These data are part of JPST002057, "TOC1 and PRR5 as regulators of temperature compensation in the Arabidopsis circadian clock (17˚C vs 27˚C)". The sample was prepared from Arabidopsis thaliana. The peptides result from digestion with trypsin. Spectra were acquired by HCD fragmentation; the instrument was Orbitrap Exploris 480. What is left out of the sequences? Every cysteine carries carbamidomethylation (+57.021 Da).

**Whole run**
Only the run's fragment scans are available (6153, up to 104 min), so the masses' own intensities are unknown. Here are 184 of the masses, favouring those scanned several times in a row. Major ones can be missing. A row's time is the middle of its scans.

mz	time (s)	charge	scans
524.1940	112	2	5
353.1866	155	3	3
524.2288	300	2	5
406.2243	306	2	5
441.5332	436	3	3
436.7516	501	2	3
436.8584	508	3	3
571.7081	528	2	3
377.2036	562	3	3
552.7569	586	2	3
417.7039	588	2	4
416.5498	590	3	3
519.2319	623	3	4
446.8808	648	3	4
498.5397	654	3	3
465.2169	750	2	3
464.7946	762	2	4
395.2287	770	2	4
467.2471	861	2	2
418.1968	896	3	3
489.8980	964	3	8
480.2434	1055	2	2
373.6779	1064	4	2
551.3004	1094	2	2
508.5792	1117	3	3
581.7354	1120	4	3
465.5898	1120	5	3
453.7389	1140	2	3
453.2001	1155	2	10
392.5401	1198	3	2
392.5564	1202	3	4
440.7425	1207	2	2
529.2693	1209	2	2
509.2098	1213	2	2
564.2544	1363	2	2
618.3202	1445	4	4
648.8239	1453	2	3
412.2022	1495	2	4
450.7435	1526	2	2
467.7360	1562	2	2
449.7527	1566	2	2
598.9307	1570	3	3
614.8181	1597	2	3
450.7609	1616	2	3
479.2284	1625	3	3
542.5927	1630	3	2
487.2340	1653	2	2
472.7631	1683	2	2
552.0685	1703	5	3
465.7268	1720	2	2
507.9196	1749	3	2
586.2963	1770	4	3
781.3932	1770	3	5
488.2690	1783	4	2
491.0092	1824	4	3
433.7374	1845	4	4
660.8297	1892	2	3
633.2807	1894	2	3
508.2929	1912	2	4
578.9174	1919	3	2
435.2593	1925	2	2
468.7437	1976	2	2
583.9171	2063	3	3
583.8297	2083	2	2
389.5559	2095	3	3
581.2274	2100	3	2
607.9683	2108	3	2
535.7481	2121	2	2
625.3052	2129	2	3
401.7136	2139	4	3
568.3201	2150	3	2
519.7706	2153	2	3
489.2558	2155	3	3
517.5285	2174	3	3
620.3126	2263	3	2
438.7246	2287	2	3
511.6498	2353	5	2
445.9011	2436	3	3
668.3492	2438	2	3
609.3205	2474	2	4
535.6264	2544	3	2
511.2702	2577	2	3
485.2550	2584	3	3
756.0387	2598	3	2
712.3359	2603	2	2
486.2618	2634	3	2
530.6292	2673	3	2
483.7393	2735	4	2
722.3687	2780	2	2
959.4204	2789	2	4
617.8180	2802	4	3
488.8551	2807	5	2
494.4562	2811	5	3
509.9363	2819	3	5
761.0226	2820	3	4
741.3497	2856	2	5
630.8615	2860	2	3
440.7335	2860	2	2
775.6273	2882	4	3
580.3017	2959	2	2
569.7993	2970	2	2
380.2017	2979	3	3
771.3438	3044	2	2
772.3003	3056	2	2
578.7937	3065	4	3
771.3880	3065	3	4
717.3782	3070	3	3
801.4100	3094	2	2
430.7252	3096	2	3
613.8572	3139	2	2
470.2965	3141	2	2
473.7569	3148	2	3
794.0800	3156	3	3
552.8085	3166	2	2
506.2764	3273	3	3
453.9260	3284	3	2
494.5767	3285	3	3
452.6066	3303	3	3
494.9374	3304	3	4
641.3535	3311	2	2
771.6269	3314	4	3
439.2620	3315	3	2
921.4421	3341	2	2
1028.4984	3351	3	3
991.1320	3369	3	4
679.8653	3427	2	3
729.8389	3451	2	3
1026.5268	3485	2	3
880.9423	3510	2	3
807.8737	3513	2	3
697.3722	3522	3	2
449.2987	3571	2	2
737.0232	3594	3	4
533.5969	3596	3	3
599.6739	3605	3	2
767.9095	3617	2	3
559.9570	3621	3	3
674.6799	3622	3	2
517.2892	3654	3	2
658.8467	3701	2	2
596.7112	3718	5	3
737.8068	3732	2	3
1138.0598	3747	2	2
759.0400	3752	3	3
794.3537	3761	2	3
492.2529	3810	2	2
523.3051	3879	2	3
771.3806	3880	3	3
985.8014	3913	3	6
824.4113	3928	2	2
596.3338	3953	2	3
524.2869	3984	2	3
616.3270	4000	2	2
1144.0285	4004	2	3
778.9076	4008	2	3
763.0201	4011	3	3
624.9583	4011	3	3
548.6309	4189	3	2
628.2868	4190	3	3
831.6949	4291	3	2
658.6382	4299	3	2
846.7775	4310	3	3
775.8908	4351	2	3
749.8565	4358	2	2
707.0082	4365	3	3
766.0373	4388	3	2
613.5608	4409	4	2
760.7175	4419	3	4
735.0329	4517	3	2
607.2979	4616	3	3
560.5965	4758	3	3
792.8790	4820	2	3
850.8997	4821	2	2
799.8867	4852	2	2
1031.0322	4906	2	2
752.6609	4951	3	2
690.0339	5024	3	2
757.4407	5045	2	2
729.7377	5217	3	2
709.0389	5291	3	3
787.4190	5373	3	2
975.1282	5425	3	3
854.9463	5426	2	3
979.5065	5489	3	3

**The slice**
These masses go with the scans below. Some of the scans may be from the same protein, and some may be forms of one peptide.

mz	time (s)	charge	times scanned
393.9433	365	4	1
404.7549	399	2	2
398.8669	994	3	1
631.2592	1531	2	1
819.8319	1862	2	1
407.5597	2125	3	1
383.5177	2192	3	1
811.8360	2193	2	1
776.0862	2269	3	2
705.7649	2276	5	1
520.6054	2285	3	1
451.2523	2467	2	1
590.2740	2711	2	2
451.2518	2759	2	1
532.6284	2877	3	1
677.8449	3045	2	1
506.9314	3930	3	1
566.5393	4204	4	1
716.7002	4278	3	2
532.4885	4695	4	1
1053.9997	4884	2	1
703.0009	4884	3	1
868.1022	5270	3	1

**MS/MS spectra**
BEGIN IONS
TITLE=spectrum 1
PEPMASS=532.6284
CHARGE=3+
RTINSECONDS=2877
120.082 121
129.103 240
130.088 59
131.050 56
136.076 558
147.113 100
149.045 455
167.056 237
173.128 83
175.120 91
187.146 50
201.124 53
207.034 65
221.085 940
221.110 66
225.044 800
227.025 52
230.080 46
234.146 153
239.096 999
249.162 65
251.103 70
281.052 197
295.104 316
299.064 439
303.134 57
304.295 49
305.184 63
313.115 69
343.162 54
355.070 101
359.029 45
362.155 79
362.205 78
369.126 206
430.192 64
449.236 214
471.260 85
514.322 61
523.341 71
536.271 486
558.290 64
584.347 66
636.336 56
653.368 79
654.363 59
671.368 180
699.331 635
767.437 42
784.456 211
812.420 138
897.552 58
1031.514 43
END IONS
Assigned peaks:
mz,ion
129.10,y1-H2O
130.09,y1-NH3
136.08,imm. Y
147.11,y1
234.15,y2
303.13,int(SSGA)
305.18,y3
343.16,int(NDI)
362.21,y4
449.24,y5
471.26,b4
536.27,y6
584.35,b5
653.37,b6-H2O
671.37,b6
699.33,y7
767.44,b7-NH3
784.46,b7
812.42,y8
897.55,b8
What it could be:
1. LKNDISLLYSSGASK, high, 99%
Protein: Inactive GDSL esterase/lipase-like protein 23 (GLL23, Q8W4H8)

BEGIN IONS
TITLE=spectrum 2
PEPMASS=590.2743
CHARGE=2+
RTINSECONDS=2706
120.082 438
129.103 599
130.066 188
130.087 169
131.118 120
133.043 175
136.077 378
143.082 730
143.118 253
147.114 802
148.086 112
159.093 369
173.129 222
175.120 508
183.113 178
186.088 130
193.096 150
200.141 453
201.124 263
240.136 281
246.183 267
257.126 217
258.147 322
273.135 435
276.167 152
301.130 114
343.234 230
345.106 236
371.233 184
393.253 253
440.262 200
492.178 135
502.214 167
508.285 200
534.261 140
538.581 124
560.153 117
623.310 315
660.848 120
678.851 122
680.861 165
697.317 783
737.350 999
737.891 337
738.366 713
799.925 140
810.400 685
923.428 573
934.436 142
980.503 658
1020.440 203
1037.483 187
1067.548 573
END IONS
Assigned peaks:
mz,ion
120.08,imm. F
129.10,y1-H2O
130.09,y1-NH3
143.08,b2
147.11,y1
159.09,imm. W
246.18,y2
257.13,b3
345.11,int(NDD)
393.25,y3
492.18,int(NDDF)
508.29,y4
623.31,y5
737.35,y6
923.43,y7
1020.44,y8-NH3
1037.48,y8
What it could be:
1. AANWNDDFVK, high, 99%
Protein: Inactive GDSL esterase/lipase-like protein 23 (GLL23, Q8W4H8)
Probable second peptide in the scan: ISGLIYEETR/2 at m/z 590.81, with y1 175.12, b2 201.12, b3 258.15, y2 276.17, b4 371.23, y5 697.32, y6 810.40, y9 1067.55

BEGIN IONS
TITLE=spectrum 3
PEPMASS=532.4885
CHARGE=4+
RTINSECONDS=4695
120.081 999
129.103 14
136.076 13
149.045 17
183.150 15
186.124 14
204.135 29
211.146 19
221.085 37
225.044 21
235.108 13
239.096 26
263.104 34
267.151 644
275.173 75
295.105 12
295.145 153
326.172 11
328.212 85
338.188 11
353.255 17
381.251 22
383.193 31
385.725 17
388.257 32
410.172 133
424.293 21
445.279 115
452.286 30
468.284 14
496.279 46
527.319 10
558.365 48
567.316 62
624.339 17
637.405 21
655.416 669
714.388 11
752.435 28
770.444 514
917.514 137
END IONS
Assigned peaks: no ion series assigned
What it could be: unassigned
Seems to contain ions of: FFDPLGLAGK/2 at m/z 532.79, with y2 204.14, y3 275.17, b2 295.15, y4 388.26, b3 410.17, y5 445.28, y6 558.37, y7 655.42, y8 770.44, y9 917.51

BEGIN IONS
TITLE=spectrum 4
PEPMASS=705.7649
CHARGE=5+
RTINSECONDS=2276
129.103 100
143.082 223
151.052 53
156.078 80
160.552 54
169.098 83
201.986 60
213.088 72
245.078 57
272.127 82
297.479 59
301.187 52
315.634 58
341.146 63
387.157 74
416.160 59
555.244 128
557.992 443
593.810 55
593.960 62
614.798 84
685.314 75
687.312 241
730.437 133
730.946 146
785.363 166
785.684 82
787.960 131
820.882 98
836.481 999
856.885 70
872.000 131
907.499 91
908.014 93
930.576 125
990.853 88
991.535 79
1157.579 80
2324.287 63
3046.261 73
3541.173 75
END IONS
Assigned peaks:
mz,ion
129.10,y1-H2O
143.08,b2
169.10,int(PA)
213.09,int(DP)
245.08,int(ED)
272.13,b3
301.19,y3
341.15,int(APDG)
387.16,b4
555.24,b6
557.99,y17+++
730.44,y15++
730.95,y15++ iso1
785.36,b17++
787.96,y16++
820.88,b18++
836.48,y17++
872.00,y18++
907.50,y19++
930.58,y9
990.85,y32+++
What it could be:
1. AAEDPAPASSSSKDSPAAAAAPDGATATKPKPPPIGPK, fairly high, 90%
Protein: Photosystem I reaction center subunit IV A, chloroplastic (PSAE1, Q9S831)

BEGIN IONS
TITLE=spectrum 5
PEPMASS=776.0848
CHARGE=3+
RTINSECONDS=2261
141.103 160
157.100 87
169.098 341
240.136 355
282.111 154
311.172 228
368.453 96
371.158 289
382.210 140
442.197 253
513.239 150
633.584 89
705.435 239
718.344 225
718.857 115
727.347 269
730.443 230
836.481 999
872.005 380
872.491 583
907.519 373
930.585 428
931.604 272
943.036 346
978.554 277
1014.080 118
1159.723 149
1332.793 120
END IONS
Against scan 4, this peptide measures about 1198.56 Da lighter. The peaks in common include scan 4's y9, y15++, y17++, y18++ and y19++.
Assigned peaks:
mz,ion
141.10,int(PA-CO)
169.10,int(PA)
240.14,int(PAA)
282.11,b3-H2O
311.17,int(PAAA)
371.16,b4
382.21,int(PAAAA)
442.20,b5
513.24,b6
705.44,y7
730.44,y15++
836.48,y17++
872.01,y18++
907.52,y19++
930.59,y9
943.04,y20++
978.55,y21++
1014.08,y22++
1159.72,y11
What it could be:
1. DSPAAAAAPDGATATKPKPPPIGPK, fairly high, 90%
Protein: Photosystem I reaction center subunit IV A, chloroplastic (PSAE1, Q9S831)

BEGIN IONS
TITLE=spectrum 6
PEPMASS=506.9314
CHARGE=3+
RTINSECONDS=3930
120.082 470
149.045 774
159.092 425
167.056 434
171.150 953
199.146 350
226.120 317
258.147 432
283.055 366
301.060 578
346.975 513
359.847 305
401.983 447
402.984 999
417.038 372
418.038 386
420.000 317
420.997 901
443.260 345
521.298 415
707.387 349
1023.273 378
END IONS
Assigned peaks:
mz,ion
120.08,imm. F
159.09,imm. W
171.15,a2
199.15,b2
258.15,y2-NH3
521.30,y4
707.39,y5
What it could be:
1. VVPQECVWFVQK, fairly high, 90%
Protein: Cellulose synthase (AT9943_LOCUS21233, A0A7G2FHE6)

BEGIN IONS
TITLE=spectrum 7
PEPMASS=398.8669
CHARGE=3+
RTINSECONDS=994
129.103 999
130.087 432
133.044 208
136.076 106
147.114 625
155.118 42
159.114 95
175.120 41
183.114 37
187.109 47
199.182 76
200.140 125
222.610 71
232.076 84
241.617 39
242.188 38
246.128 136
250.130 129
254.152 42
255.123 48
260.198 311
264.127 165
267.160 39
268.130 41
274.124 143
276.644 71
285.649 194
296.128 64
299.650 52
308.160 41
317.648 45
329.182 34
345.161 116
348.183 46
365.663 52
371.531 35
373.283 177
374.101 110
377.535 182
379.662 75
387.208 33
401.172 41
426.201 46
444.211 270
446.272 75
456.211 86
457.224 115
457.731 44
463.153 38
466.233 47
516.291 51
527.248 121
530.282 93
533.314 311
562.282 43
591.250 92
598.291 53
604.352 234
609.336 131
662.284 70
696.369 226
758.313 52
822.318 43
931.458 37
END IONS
Assigned peaks:
mz,ion
129.10,y1-H2O
130.09,y1-NH3
133.04,imm. C(cam)
147.11,y1
183.11,b2-NH3
200.14,b2
222.61,b4++
242.19,y2-H2O
260.20,y2
267.16,y4++
296.13,b5++
329.18,b3
345.16,int(ACL)
373.28,y3
377.54,precursor-CH4SO+++
387.21,int(CLL)
426.20,b4-H2O
444.21,b4
463.15,int(Q(deam)DM(ox)A)
516.29,y4-NH3
527.25,b5-CH4SO
530.28,y9-CH4SO++
533.31,y4
562.28,y9++
591.25,b5
598.29,b6-CH4SO
604.35,y5
662.28,b6
758.31,b7-CH4SO
822.32,b7
931.46,y8-CH4SO
What it could be:
1. AKQ(deam)DM(ox)ACLLK, high, 99%

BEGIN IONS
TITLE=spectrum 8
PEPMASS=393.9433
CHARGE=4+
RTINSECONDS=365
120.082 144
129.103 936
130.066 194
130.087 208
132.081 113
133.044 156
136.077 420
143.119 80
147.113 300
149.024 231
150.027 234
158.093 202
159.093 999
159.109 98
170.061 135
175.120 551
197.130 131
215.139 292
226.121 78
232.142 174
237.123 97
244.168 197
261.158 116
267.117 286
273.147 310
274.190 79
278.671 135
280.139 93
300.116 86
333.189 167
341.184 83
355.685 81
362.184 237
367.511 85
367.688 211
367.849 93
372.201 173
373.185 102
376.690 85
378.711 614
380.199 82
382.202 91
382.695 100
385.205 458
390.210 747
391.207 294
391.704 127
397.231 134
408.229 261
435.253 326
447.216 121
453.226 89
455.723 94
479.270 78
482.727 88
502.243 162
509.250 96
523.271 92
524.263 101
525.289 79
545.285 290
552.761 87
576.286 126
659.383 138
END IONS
Assigned peaks:
mz,ion
120.08,b3-H2O++
132.08,b4+++
158.09,y1-NH3
159.09,imm. W
175.12,y1
232.14,y2
280.14,y5-NH3++
333.19,y3
355.69,b7++
372.20,y4-H2O
373.19,y4-NH3
382.20,b8-H2O++
382.70,b8-NH3++
390.21,y4
391.21,b8++
447.22,b9-NH3++
455.72,b9++
576.29,y5
What it could be:
1. KAGHQTSAESWGTGR, high, 99%
Protein: Large ribosomal subunit protein uL4y (RPL4D, P49691) (or a close relative)

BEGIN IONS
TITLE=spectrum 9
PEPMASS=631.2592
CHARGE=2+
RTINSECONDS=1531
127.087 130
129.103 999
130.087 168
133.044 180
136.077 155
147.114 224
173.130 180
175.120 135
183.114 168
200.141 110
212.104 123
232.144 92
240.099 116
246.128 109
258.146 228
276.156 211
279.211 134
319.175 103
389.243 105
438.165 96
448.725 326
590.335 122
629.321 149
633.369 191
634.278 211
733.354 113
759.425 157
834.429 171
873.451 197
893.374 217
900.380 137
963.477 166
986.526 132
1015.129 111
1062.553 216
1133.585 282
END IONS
Assigned peaks: no ion series assigned
What it could be: none found
Seems to contain ions of: KAVENSPFLEK/2 at m/z 631.34, with y1 147.11, b2 200.14, y2 276.16, b6 629.32, b8 873.45, y8 963.48, b9 986.53, y9 1062.55, y10 1133.59

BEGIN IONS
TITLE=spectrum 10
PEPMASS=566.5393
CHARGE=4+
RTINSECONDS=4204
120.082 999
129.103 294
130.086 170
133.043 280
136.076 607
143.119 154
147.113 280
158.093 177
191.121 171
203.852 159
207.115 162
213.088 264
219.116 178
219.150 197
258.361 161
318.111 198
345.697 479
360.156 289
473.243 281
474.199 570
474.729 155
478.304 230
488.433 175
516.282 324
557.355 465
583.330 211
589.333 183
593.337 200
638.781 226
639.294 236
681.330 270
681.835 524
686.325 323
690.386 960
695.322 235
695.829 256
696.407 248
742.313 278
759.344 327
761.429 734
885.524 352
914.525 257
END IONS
Assigned peaks:
mz,ion
120.08,imm. F
129.10,y1-H2O
130.09,y1-NH3
147.11,y1
213.09,int(DP)
345.70,y6++
360.16,int(PDF)
473.24,int(PDFL)
474.20,b4
478.30,y4
593.34,y5
638.78,b12++
686.33,b13-H2O++
690.39,y6
695.32,b13++
695.83,b13++ iso1
742.31,b7
761.43,y7
What it could be:
1. SRDDPNGKFSDGLIAPDFLAK, fairly high, 90%
Protein: Inactive GDSL esterase/lipase-like protein 23 (GLL23, Q8W4H8)

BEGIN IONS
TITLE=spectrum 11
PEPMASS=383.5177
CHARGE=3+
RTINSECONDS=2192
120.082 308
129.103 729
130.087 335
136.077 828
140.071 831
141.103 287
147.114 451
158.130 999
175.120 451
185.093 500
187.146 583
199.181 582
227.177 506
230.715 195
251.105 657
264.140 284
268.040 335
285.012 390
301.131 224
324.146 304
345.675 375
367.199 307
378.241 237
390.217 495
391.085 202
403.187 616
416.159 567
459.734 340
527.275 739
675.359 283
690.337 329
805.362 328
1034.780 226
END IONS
Assigned peaks:
mz,ion
129.10,y1-H2O
130.09,y1-NH3
136.08,imm. Y
147.11,y1
264.14,y4++
345.68,y5++
390.22,y3
403.19,y6++
416.16,int(DYH)
459.73,y7++
527.28,y4
690.34,y5
805.36,y6
What it could be:
1. ETLDYHWGK, high, 99%
Protein: Superoxide dismutase [Fe] 2, chloroplastic (FSD2, Q9LU64)

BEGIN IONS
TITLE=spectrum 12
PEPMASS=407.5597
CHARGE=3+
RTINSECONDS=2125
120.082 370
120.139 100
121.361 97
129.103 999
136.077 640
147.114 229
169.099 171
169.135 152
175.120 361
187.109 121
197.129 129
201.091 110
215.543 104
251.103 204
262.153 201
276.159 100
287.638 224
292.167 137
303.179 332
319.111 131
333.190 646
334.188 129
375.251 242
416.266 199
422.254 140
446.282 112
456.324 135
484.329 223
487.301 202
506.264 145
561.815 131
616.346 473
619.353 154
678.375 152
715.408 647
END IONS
Assigned peaks:
mz,ion
136.08,imm. Y
175.12,y1
187.11,a2
303.18,y3
416.27,y4
422.25,y8++
487.30,y5
506.26,b4
616.35,y6
715.41,y7
What it could be:
1. VDYKVEAIAGR, high, 99%
Protein: Ribonuclease TUDOR 1 (TSN1, Q8VZG7) (or a close relative)

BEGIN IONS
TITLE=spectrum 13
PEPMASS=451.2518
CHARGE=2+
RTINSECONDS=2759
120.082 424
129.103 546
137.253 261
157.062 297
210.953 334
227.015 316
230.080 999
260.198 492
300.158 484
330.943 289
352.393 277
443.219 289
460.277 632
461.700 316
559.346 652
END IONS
Assigned peaks:
mz,ion
129.10,y1-H2O
230.08,b2
460.28,y4
559.35,y5
What it could be:
1. DNIVALEK, fairly high, 90%
Protein: Putative disease resistance protein At4g10780 (At4g10780, O82484)

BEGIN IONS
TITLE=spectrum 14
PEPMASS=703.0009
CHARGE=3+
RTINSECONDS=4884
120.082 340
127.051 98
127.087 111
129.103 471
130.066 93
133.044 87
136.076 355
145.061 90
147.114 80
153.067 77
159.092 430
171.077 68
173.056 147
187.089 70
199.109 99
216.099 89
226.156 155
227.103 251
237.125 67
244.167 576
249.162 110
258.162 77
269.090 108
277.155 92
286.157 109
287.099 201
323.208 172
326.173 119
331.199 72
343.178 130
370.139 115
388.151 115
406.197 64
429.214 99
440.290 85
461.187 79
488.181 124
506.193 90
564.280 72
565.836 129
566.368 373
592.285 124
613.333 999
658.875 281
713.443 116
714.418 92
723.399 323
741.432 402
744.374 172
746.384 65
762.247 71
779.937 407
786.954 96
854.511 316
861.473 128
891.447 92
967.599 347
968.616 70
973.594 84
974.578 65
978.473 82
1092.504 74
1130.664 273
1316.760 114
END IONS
Assigned peaks:
mz,ion
120.08,imm. F
129.10,y1-H2O
133.04,imm. C(cam)
147.11,y1
159.09,imm. W
226.16,y2-H2O
244.17,y2
258.16,a2
286.16,b2
343.18,b3
440.29,y4
744.37,y7
891.45,y8
978.47,y9
What it could be:
1. VWGVMGAQWNSFSGCPVPK, high, 99%
Protein: Cellulose synthase (AT9943_LOCUS21233, A0A7G2FHE6)

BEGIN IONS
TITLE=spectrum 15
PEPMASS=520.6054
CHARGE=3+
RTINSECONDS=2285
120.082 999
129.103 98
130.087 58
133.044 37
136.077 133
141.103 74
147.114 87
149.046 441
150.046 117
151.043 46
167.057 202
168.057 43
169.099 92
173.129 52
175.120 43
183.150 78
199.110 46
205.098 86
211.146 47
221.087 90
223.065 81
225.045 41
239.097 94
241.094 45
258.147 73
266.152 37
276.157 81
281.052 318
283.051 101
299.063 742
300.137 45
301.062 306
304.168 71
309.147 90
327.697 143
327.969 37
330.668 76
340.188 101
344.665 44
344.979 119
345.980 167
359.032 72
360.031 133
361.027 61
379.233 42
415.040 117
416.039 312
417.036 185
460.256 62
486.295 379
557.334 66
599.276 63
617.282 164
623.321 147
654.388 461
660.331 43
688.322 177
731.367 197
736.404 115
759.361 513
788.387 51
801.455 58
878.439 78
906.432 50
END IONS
Assigned peaks:
mz,ion
120.08,imm. F
129.10,y1-H2O
130.09,y1-NH3
133.04,a1
147.11,y1
258.15,y2-H2O
266.15,int(PAP)
276.16,y2
309.15,b5++
327.70,y6++
340.19,int(PIE)
344.67,b6++
379.23,int(PAPI)
486.30,y4
557.33,y5
599.28,b5-H2O
617.28,b5
654.39,y6
660.33,a6
688.32,b6
731.37,a7
759.36,b7
801.46,y7
878.44,a8
906.43,b8
What it could be:
1. CRVNSAAFPAPIEK, high, 99%
Probable second peptide in the scan: FGVIYGGAQK/2 at m/z 520.28, with b2 205.10, b3 304.17, y5 460.26, y6 623.32, y7 736.40

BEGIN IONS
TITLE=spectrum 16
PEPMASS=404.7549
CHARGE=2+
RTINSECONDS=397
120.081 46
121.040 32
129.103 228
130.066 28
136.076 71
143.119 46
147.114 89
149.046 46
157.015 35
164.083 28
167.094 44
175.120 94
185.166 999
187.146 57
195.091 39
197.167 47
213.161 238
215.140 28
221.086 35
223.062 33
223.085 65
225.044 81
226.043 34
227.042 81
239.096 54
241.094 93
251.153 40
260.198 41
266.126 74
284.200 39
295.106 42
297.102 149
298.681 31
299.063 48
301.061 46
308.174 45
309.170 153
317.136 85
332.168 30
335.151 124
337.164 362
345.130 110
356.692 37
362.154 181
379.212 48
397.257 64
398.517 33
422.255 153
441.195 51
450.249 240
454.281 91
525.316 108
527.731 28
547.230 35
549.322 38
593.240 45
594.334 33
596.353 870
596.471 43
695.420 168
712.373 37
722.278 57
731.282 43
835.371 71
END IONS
Assigned peaks:
mz,ion
129.10,y1-H2O
147.11,y1
167.09,int(GH-CO)
185.17,a2
195.09,int(GH)
213.16,b2
251.15,int(HI)
260.20,y2
266.13,int(AGH)
284.20,b3
298.68,y6++
308.17,int(GHI)
337.16,int(AAGH)
379.21,int(AGHI)
397.26,y3
454.28,y4
525.32,y5
549.32,b6
596.35,y6
695.42,y7
What it could be:
1. LVAAGHIK, high, 99%
Protein: Small ribosomal subunit protein uS5x (RPS2C, P49688)

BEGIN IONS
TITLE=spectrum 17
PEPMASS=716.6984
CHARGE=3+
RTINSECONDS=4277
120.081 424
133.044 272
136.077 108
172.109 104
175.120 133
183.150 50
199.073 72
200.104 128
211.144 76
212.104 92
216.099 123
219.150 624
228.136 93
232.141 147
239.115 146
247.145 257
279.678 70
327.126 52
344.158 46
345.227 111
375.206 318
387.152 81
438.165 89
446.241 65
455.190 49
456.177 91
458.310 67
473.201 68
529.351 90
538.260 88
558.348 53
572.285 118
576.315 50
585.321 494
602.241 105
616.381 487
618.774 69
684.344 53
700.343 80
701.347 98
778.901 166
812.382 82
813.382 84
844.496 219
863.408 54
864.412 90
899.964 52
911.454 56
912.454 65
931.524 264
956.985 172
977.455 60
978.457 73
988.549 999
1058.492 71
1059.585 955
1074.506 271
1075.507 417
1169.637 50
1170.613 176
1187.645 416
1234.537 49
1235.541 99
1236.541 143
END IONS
Assigned peaks:
mz,ion
175.12,y1
232.14,b4++
345.23,y3
529.35,y5
585.32,y11-H2O++
899.96,y17++
1169.64,y11-H2O
1170.61,y11-NH3
1187.65,y11
What it could be:
1. (ac)-GHLIPQTGDEETELGLAAVR, low, 50%
2. QENTEISREQSRNVSITR picked at isotope +1, very low, 20%
The evidence is split between these peptides.
Protein: Indole glucosinolate O-methyltransferase 5 (IGMT5, Q9SRD4), if the peptide is right
Probable second peptide in the scan: FVQAGSEVSALLGR/2 at m/z 717.39, with b2 247.15, b3 375.21, b4 446.24, y4 458.31, y6 616.38, y8 844.50, y9 931.52, y10 988.55, y11 1059.59

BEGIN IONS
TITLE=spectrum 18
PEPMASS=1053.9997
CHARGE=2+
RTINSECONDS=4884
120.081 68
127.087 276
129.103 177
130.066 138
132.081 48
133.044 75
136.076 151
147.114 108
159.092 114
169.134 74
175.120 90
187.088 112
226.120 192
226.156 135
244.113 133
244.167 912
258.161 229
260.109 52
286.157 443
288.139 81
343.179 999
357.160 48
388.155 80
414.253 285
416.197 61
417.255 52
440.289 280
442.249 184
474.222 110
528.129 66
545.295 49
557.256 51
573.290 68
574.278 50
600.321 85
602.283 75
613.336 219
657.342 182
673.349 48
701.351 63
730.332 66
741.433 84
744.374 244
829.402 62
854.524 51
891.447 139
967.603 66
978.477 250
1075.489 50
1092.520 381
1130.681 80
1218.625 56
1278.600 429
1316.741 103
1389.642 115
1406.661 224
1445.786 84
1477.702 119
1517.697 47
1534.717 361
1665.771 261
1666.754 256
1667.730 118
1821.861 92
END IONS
Same neutral mass as scan 14, in a different charge state and at about the same time. Shared peaks include that scan's b2, b3, y1, y2, y4, y7, y8 and y9.
Assigned peaks:
mz,ion
120.08,imm. F
129.10,y1-H2O
133.04,imm. C(cam)
147.11,y1
159.09,imm. W
226.16,y2-H2O
244.17,y2
258.16,a2
260.11,int(MGA)
286.16,b2
288.14,int(GVM)
343.18,b3
357.16,int(CPV)
414.25,a4
440.29,y4
442.25,b4
474.22,int(WGVM)
545.30,a5
573.29,b5
600.32,y5
657.34,y6
673.35,a7
701.35,b7
744.37,y7
829.40,b8
891.45,y8
978.48,y9
1075.49,y10-NH3
1092.52,y10
1278.60,y11
1389.64,y12-NH3
1406.66,y12
1477.70,y13
1517.70,y14-NH3
1534.72,y14
1665.77,y15
1667.73,b15
1821.86,y17
What it could be:
1. VWGVMGAQWNSFSGCPVPK, high, 99%
Protein: Cellulose synthase (AT9943_LOCUS21233, A0A7G2FHE6)

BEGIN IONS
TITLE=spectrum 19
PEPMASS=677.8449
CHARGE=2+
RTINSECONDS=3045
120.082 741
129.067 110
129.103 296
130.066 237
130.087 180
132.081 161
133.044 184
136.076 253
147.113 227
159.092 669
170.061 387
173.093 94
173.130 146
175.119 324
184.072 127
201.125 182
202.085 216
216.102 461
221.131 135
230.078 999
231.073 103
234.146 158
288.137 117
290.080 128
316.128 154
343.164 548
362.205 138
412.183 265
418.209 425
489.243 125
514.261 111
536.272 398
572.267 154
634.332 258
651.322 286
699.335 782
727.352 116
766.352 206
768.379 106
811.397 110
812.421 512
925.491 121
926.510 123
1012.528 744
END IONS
Against scan 1, the neutral mass is about 241.19 Da lighter. Shared peaks include scan 1's y1, y2, y4, y6, y7 and y8. Moved by the same mass: that scan's b4 to 230.08 (b2 here), b5 to 343.16 (b3 here).
Assigned peaks:
mz,ion
129.07,int(GA)
129.10,y1-H2O
130.09,y1-NH3
136.08,imm. Y
147.11,y1
173.13,int(IS-CO)
201.13,int(IS)
202.09,a2
230.08,b2
234.15,y2
343.16,b3
362.21,y4
412.18,b4-H2O
536.27,y6
699.34,y7
812.42,y8
925.49,y9
1012.53,y10
What it could be:
1. NDISLLYSSGASK, high, 99%
Protein: Inactive GDSL esterase/lipase-like protein 23 (GLL23, Q8W4H8)

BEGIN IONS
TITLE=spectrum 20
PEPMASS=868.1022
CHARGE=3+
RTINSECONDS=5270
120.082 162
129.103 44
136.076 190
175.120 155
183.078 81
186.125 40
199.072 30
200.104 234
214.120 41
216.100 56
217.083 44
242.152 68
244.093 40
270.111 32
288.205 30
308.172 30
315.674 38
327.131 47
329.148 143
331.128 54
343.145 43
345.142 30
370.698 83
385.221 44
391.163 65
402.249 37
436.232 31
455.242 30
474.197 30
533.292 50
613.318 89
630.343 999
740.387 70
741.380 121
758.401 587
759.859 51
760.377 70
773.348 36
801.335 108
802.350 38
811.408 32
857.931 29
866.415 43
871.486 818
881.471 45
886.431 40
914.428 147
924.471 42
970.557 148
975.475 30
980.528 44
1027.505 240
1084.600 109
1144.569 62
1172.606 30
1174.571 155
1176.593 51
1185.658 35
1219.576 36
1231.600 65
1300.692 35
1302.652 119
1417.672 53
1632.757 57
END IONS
Assigned peaks:
mz,ion
120.08,imm. F
175.12,y1
183.08,b2-NH3
186.13,int(NV-CO)
199.07,int(DT-H2O)
200.10,b2
214.12,int(NV)
216.10,int(TN)
217.08,int(DT)
242.15,int(IQ)
244.09,int(GAD)
288.21,y2
308.17,int(GHL)
315.67,y5++
329.15,b3
331.13,int(DTN)
343.15,int(PMN)
345.14,int(GADT)
385.22,y3-NH3
391.16,int(FGAD)
402.25,y3
455.24,int(FGHL)
533.29,y4
613.32,y5-NH3
630.34,y5
741.38,y6-NH3
758.40,y6
759.86,b14++
773.35,a7
801.34,b7
866.42,b16++
871.49,y7
886.43,a8
914.43,b8
970.56,y8
1027.51,b9
1084.60,y9
1174.57,b10
1185.66,y10
1231.60,b11
1300.69,y11
1302.65,b12
1417.67,b13
1632.76,b15
What it could be:
1. AQEMFGHLLFGADTNVIQPMNIR, high, 99%
Protein: Inactive GDSL esterase/lipase-like protein 23 (GLL23, Q8W4H8)

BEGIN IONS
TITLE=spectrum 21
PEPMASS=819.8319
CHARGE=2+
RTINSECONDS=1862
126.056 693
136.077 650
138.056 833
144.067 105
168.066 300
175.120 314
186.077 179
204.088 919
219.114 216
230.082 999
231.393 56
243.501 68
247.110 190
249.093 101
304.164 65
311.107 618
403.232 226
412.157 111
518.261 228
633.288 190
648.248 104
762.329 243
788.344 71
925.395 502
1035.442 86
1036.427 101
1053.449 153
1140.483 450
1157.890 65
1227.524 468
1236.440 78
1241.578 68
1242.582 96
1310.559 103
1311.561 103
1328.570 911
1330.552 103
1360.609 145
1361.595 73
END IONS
Assigned peaks:
mz,ion
136.08,imm. Y
175.12,y1
247.11,b2-CH4SO
249.09,int(M(ox)T)
304.16,y2
311.11,b2
403.23,y3
412.16,b3
518.26,y4
633.29,y5
762.33,y6
925.40,y7
1035.44,y8-H2O
1036.43,y8-NH3
1053.45,y8
1140.48,y9
1227.52,y10
1236.44,b10
1310.56,y11-H2O
1311.56,y11-H2O iso1
1328.57,y11
What it could be:
1. YM(ox)TSSQYEDDVER, high, 99%
Protein: Cellulose synthase (AT9943_LOCUS21233, A0A7G2FHE6)

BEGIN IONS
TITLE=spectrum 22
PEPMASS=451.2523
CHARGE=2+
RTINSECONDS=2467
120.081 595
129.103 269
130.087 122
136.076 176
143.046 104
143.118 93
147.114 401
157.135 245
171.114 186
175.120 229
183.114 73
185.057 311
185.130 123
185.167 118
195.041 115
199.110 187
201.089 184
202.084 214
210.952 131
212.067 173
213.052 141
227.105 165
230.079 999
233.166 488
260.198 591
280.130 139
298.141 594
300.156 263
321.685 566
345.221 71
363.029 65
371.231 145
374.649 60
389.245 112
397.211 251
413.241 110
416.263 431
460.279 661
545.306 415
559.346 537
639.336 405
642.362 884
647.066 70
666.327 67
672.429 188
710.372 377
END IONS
Same precursor as scan 13, but 5 min earlier. Shared peaks include that scan's b2, y4 and y5.
Assigned peaks:
mz,ion
129.10,y1-H2O
130.09,y1-NH3
147.11,y1
202.08,a2
212.07,b2-H2O
213.05,b2-NH3
230.08,b2
371.23,y3-H2O
389.25,y3
413.24,int(VALE)
460.28,y4
559.35,y5
672.43,y6
What it could be:
1. DNIVALEK, fairly high, 90%
2. DNIVAELK, very low, 10%
These differ by one swap of neighbours.
Protein: Putative disease resistance protein At4g10780 (At4g10780, O82484)

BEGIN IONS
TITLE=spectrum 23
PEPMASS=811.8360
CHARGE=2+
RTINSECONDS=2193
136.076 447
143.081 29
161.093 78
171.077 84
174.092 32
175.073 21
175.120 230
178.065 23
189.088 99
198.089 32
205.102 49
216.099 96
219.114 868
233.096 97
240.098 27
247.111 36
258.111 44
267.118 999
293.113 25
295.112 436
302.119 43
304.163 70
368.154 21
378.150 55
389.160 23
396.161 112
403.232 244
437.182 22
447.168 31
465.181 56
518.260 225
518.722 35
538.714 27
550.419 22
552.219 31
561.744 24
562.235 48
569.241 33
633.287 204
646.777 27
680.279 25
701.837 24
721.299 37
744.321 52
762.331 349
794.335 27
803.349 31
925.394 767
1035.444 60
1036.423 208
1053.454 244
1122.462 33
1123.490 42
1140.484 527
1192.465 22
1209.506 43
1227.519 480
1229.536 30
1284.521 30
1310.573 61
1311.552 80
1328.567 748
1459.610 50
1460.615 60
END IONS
Compared with scan 21, the neutral mass is about 15.99 Da lighter. Recurring here: scan 21's y4, y5, y6, y7, y8, y9, y10 and y11. Shifted by that mass: scan 21's b2 to 295.11, b3 to 396.16.
Assigned peaks:
mz,ion
136.08,imm. Y
161.09,int(TS-CO)
171.08,int(TS-H2O)
175.07,int(SS)
175.12,y1
189.09,int(TS)
198.09,int(SQ-H2O)
205.10,int(MT-CO)
216.10,int(SQ)
233.10,int(MT)
267.12,a2
293.11,int(YE)
295.11,b2
304.16,y2
378.15,b3-H2O
396.16,b3
403.23,y3
465.18,b4-H2O
518.26,y4
518.72,y8-NH3++
552.22,b5-H2O
561.74,y9-H2O++
562.24,y9-NH3++
633.29,y5
680.28,b6-H2O
721.30,y12-H2O++
744.32,y6-H2O
762.33,y6
925.39,y7
1035.44,y8-H2O
1036.42,y8-NH3
1053.45,y8
1140.48,y9
1209.51,y10-H2O
1227.52,y10
1311.55,y11-NH3
1328.57,y11
1459.61,y12
1460.62,y12 iso1
What it could be:
1. YMTSSQYEDDVER, high, 99%
Protein: Cellulose synthase (AT9943_LOCUS21233, A0A7G2FHE6)

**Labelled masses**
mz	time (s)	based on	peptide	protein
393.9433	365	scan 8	KAGHQTSAESWGTGR	RPL4D (or a close relative)
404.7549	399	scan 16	LVAAGHIK	RPS2C
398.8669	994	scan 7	AKQ(deam)DM(ox)ACLLK	-
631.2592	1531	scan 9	unknown	-
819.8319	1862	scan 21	YM(ox)TSSQYEDDVER	Cellulose synthase (A0A7G2FHE6)
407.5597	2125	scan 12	VDYKVEAIAGR	TSN1 (or a close relative)
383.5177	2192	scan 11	ETLDYHWGK	FSD2
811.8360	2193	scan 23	YMTSSQYEDDVER	Cellulose synthase (A0A7G2FHE6)
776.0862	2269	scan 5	DSPAAAAAPDGATATKPKPPPIGPK	PSAE1
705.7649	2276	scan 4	AAEDPAPASSSSKDSPAAAAAPDGATATKPKPPPIGPK	PSAE1
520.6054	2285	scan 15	CRVNSAAFPAPIEK	-
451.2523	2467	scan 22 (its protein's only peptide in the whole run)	DNIVALEK	At4g10780 (rests on one peptide)
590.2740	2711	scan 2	AANWNDDFVK	GLL23
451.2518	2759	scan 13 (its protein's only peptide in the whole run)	DNIVALEK	At4g10780 (rests on one peptide)
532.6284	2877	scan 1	LKNDISLLYSSGASK	GLL23
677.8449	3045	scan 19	NDISLLYSSGASK	GLL23
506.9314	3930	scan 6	VVPQECVWFVQK	Cellulose synthase (A0A7G2FHE6)
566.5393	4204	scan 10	SRDDPNGKFSDGLIAPDFLAK	GLL23
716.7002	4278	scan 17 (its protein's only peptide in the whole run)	(ac)-GHLIPQTGDEETELGLAAVR (only a guess)	IGMT5, if the peptide is right (rests on one peptide)
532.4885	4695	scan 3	unknown	-
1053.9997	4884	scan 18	VWGVMGAQWNSFSGCPVPK	Cellulose synthase (A0A7G2FHE6)
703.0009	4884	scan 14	VWGVMGAQWNSFSGCPVPK	Cellulose synthase (A0A7G2FHE6)
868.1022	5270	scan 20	AQEMFGHLLFGADTNVIQPMNIR	GLL23

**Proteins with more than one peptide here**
- Scans 1, 2, 10, 19 and 20: 5 peptides of Inactive GDSL esterase/lipase-like protein 23 (GLL23, Q8W4H8). These scans cover residues 68-88, 141-150, 189-203 and 330-352 of its 386 residues.
- Scans 4 and 5: 2 peptides of Photosystem I reaction center subunit IV A, chloroplastic (PSAE1, Q9S831). These scans cover residues 45-82 of its 143 residues.
- Scans 6, 14, 18, 21 and 23: 3 peptides of Cellulose synthase (AT9943_LOCUS21233, A0A7G2FHE6). These scans cover residues 73-97 and 241-259 of its 1409 residues.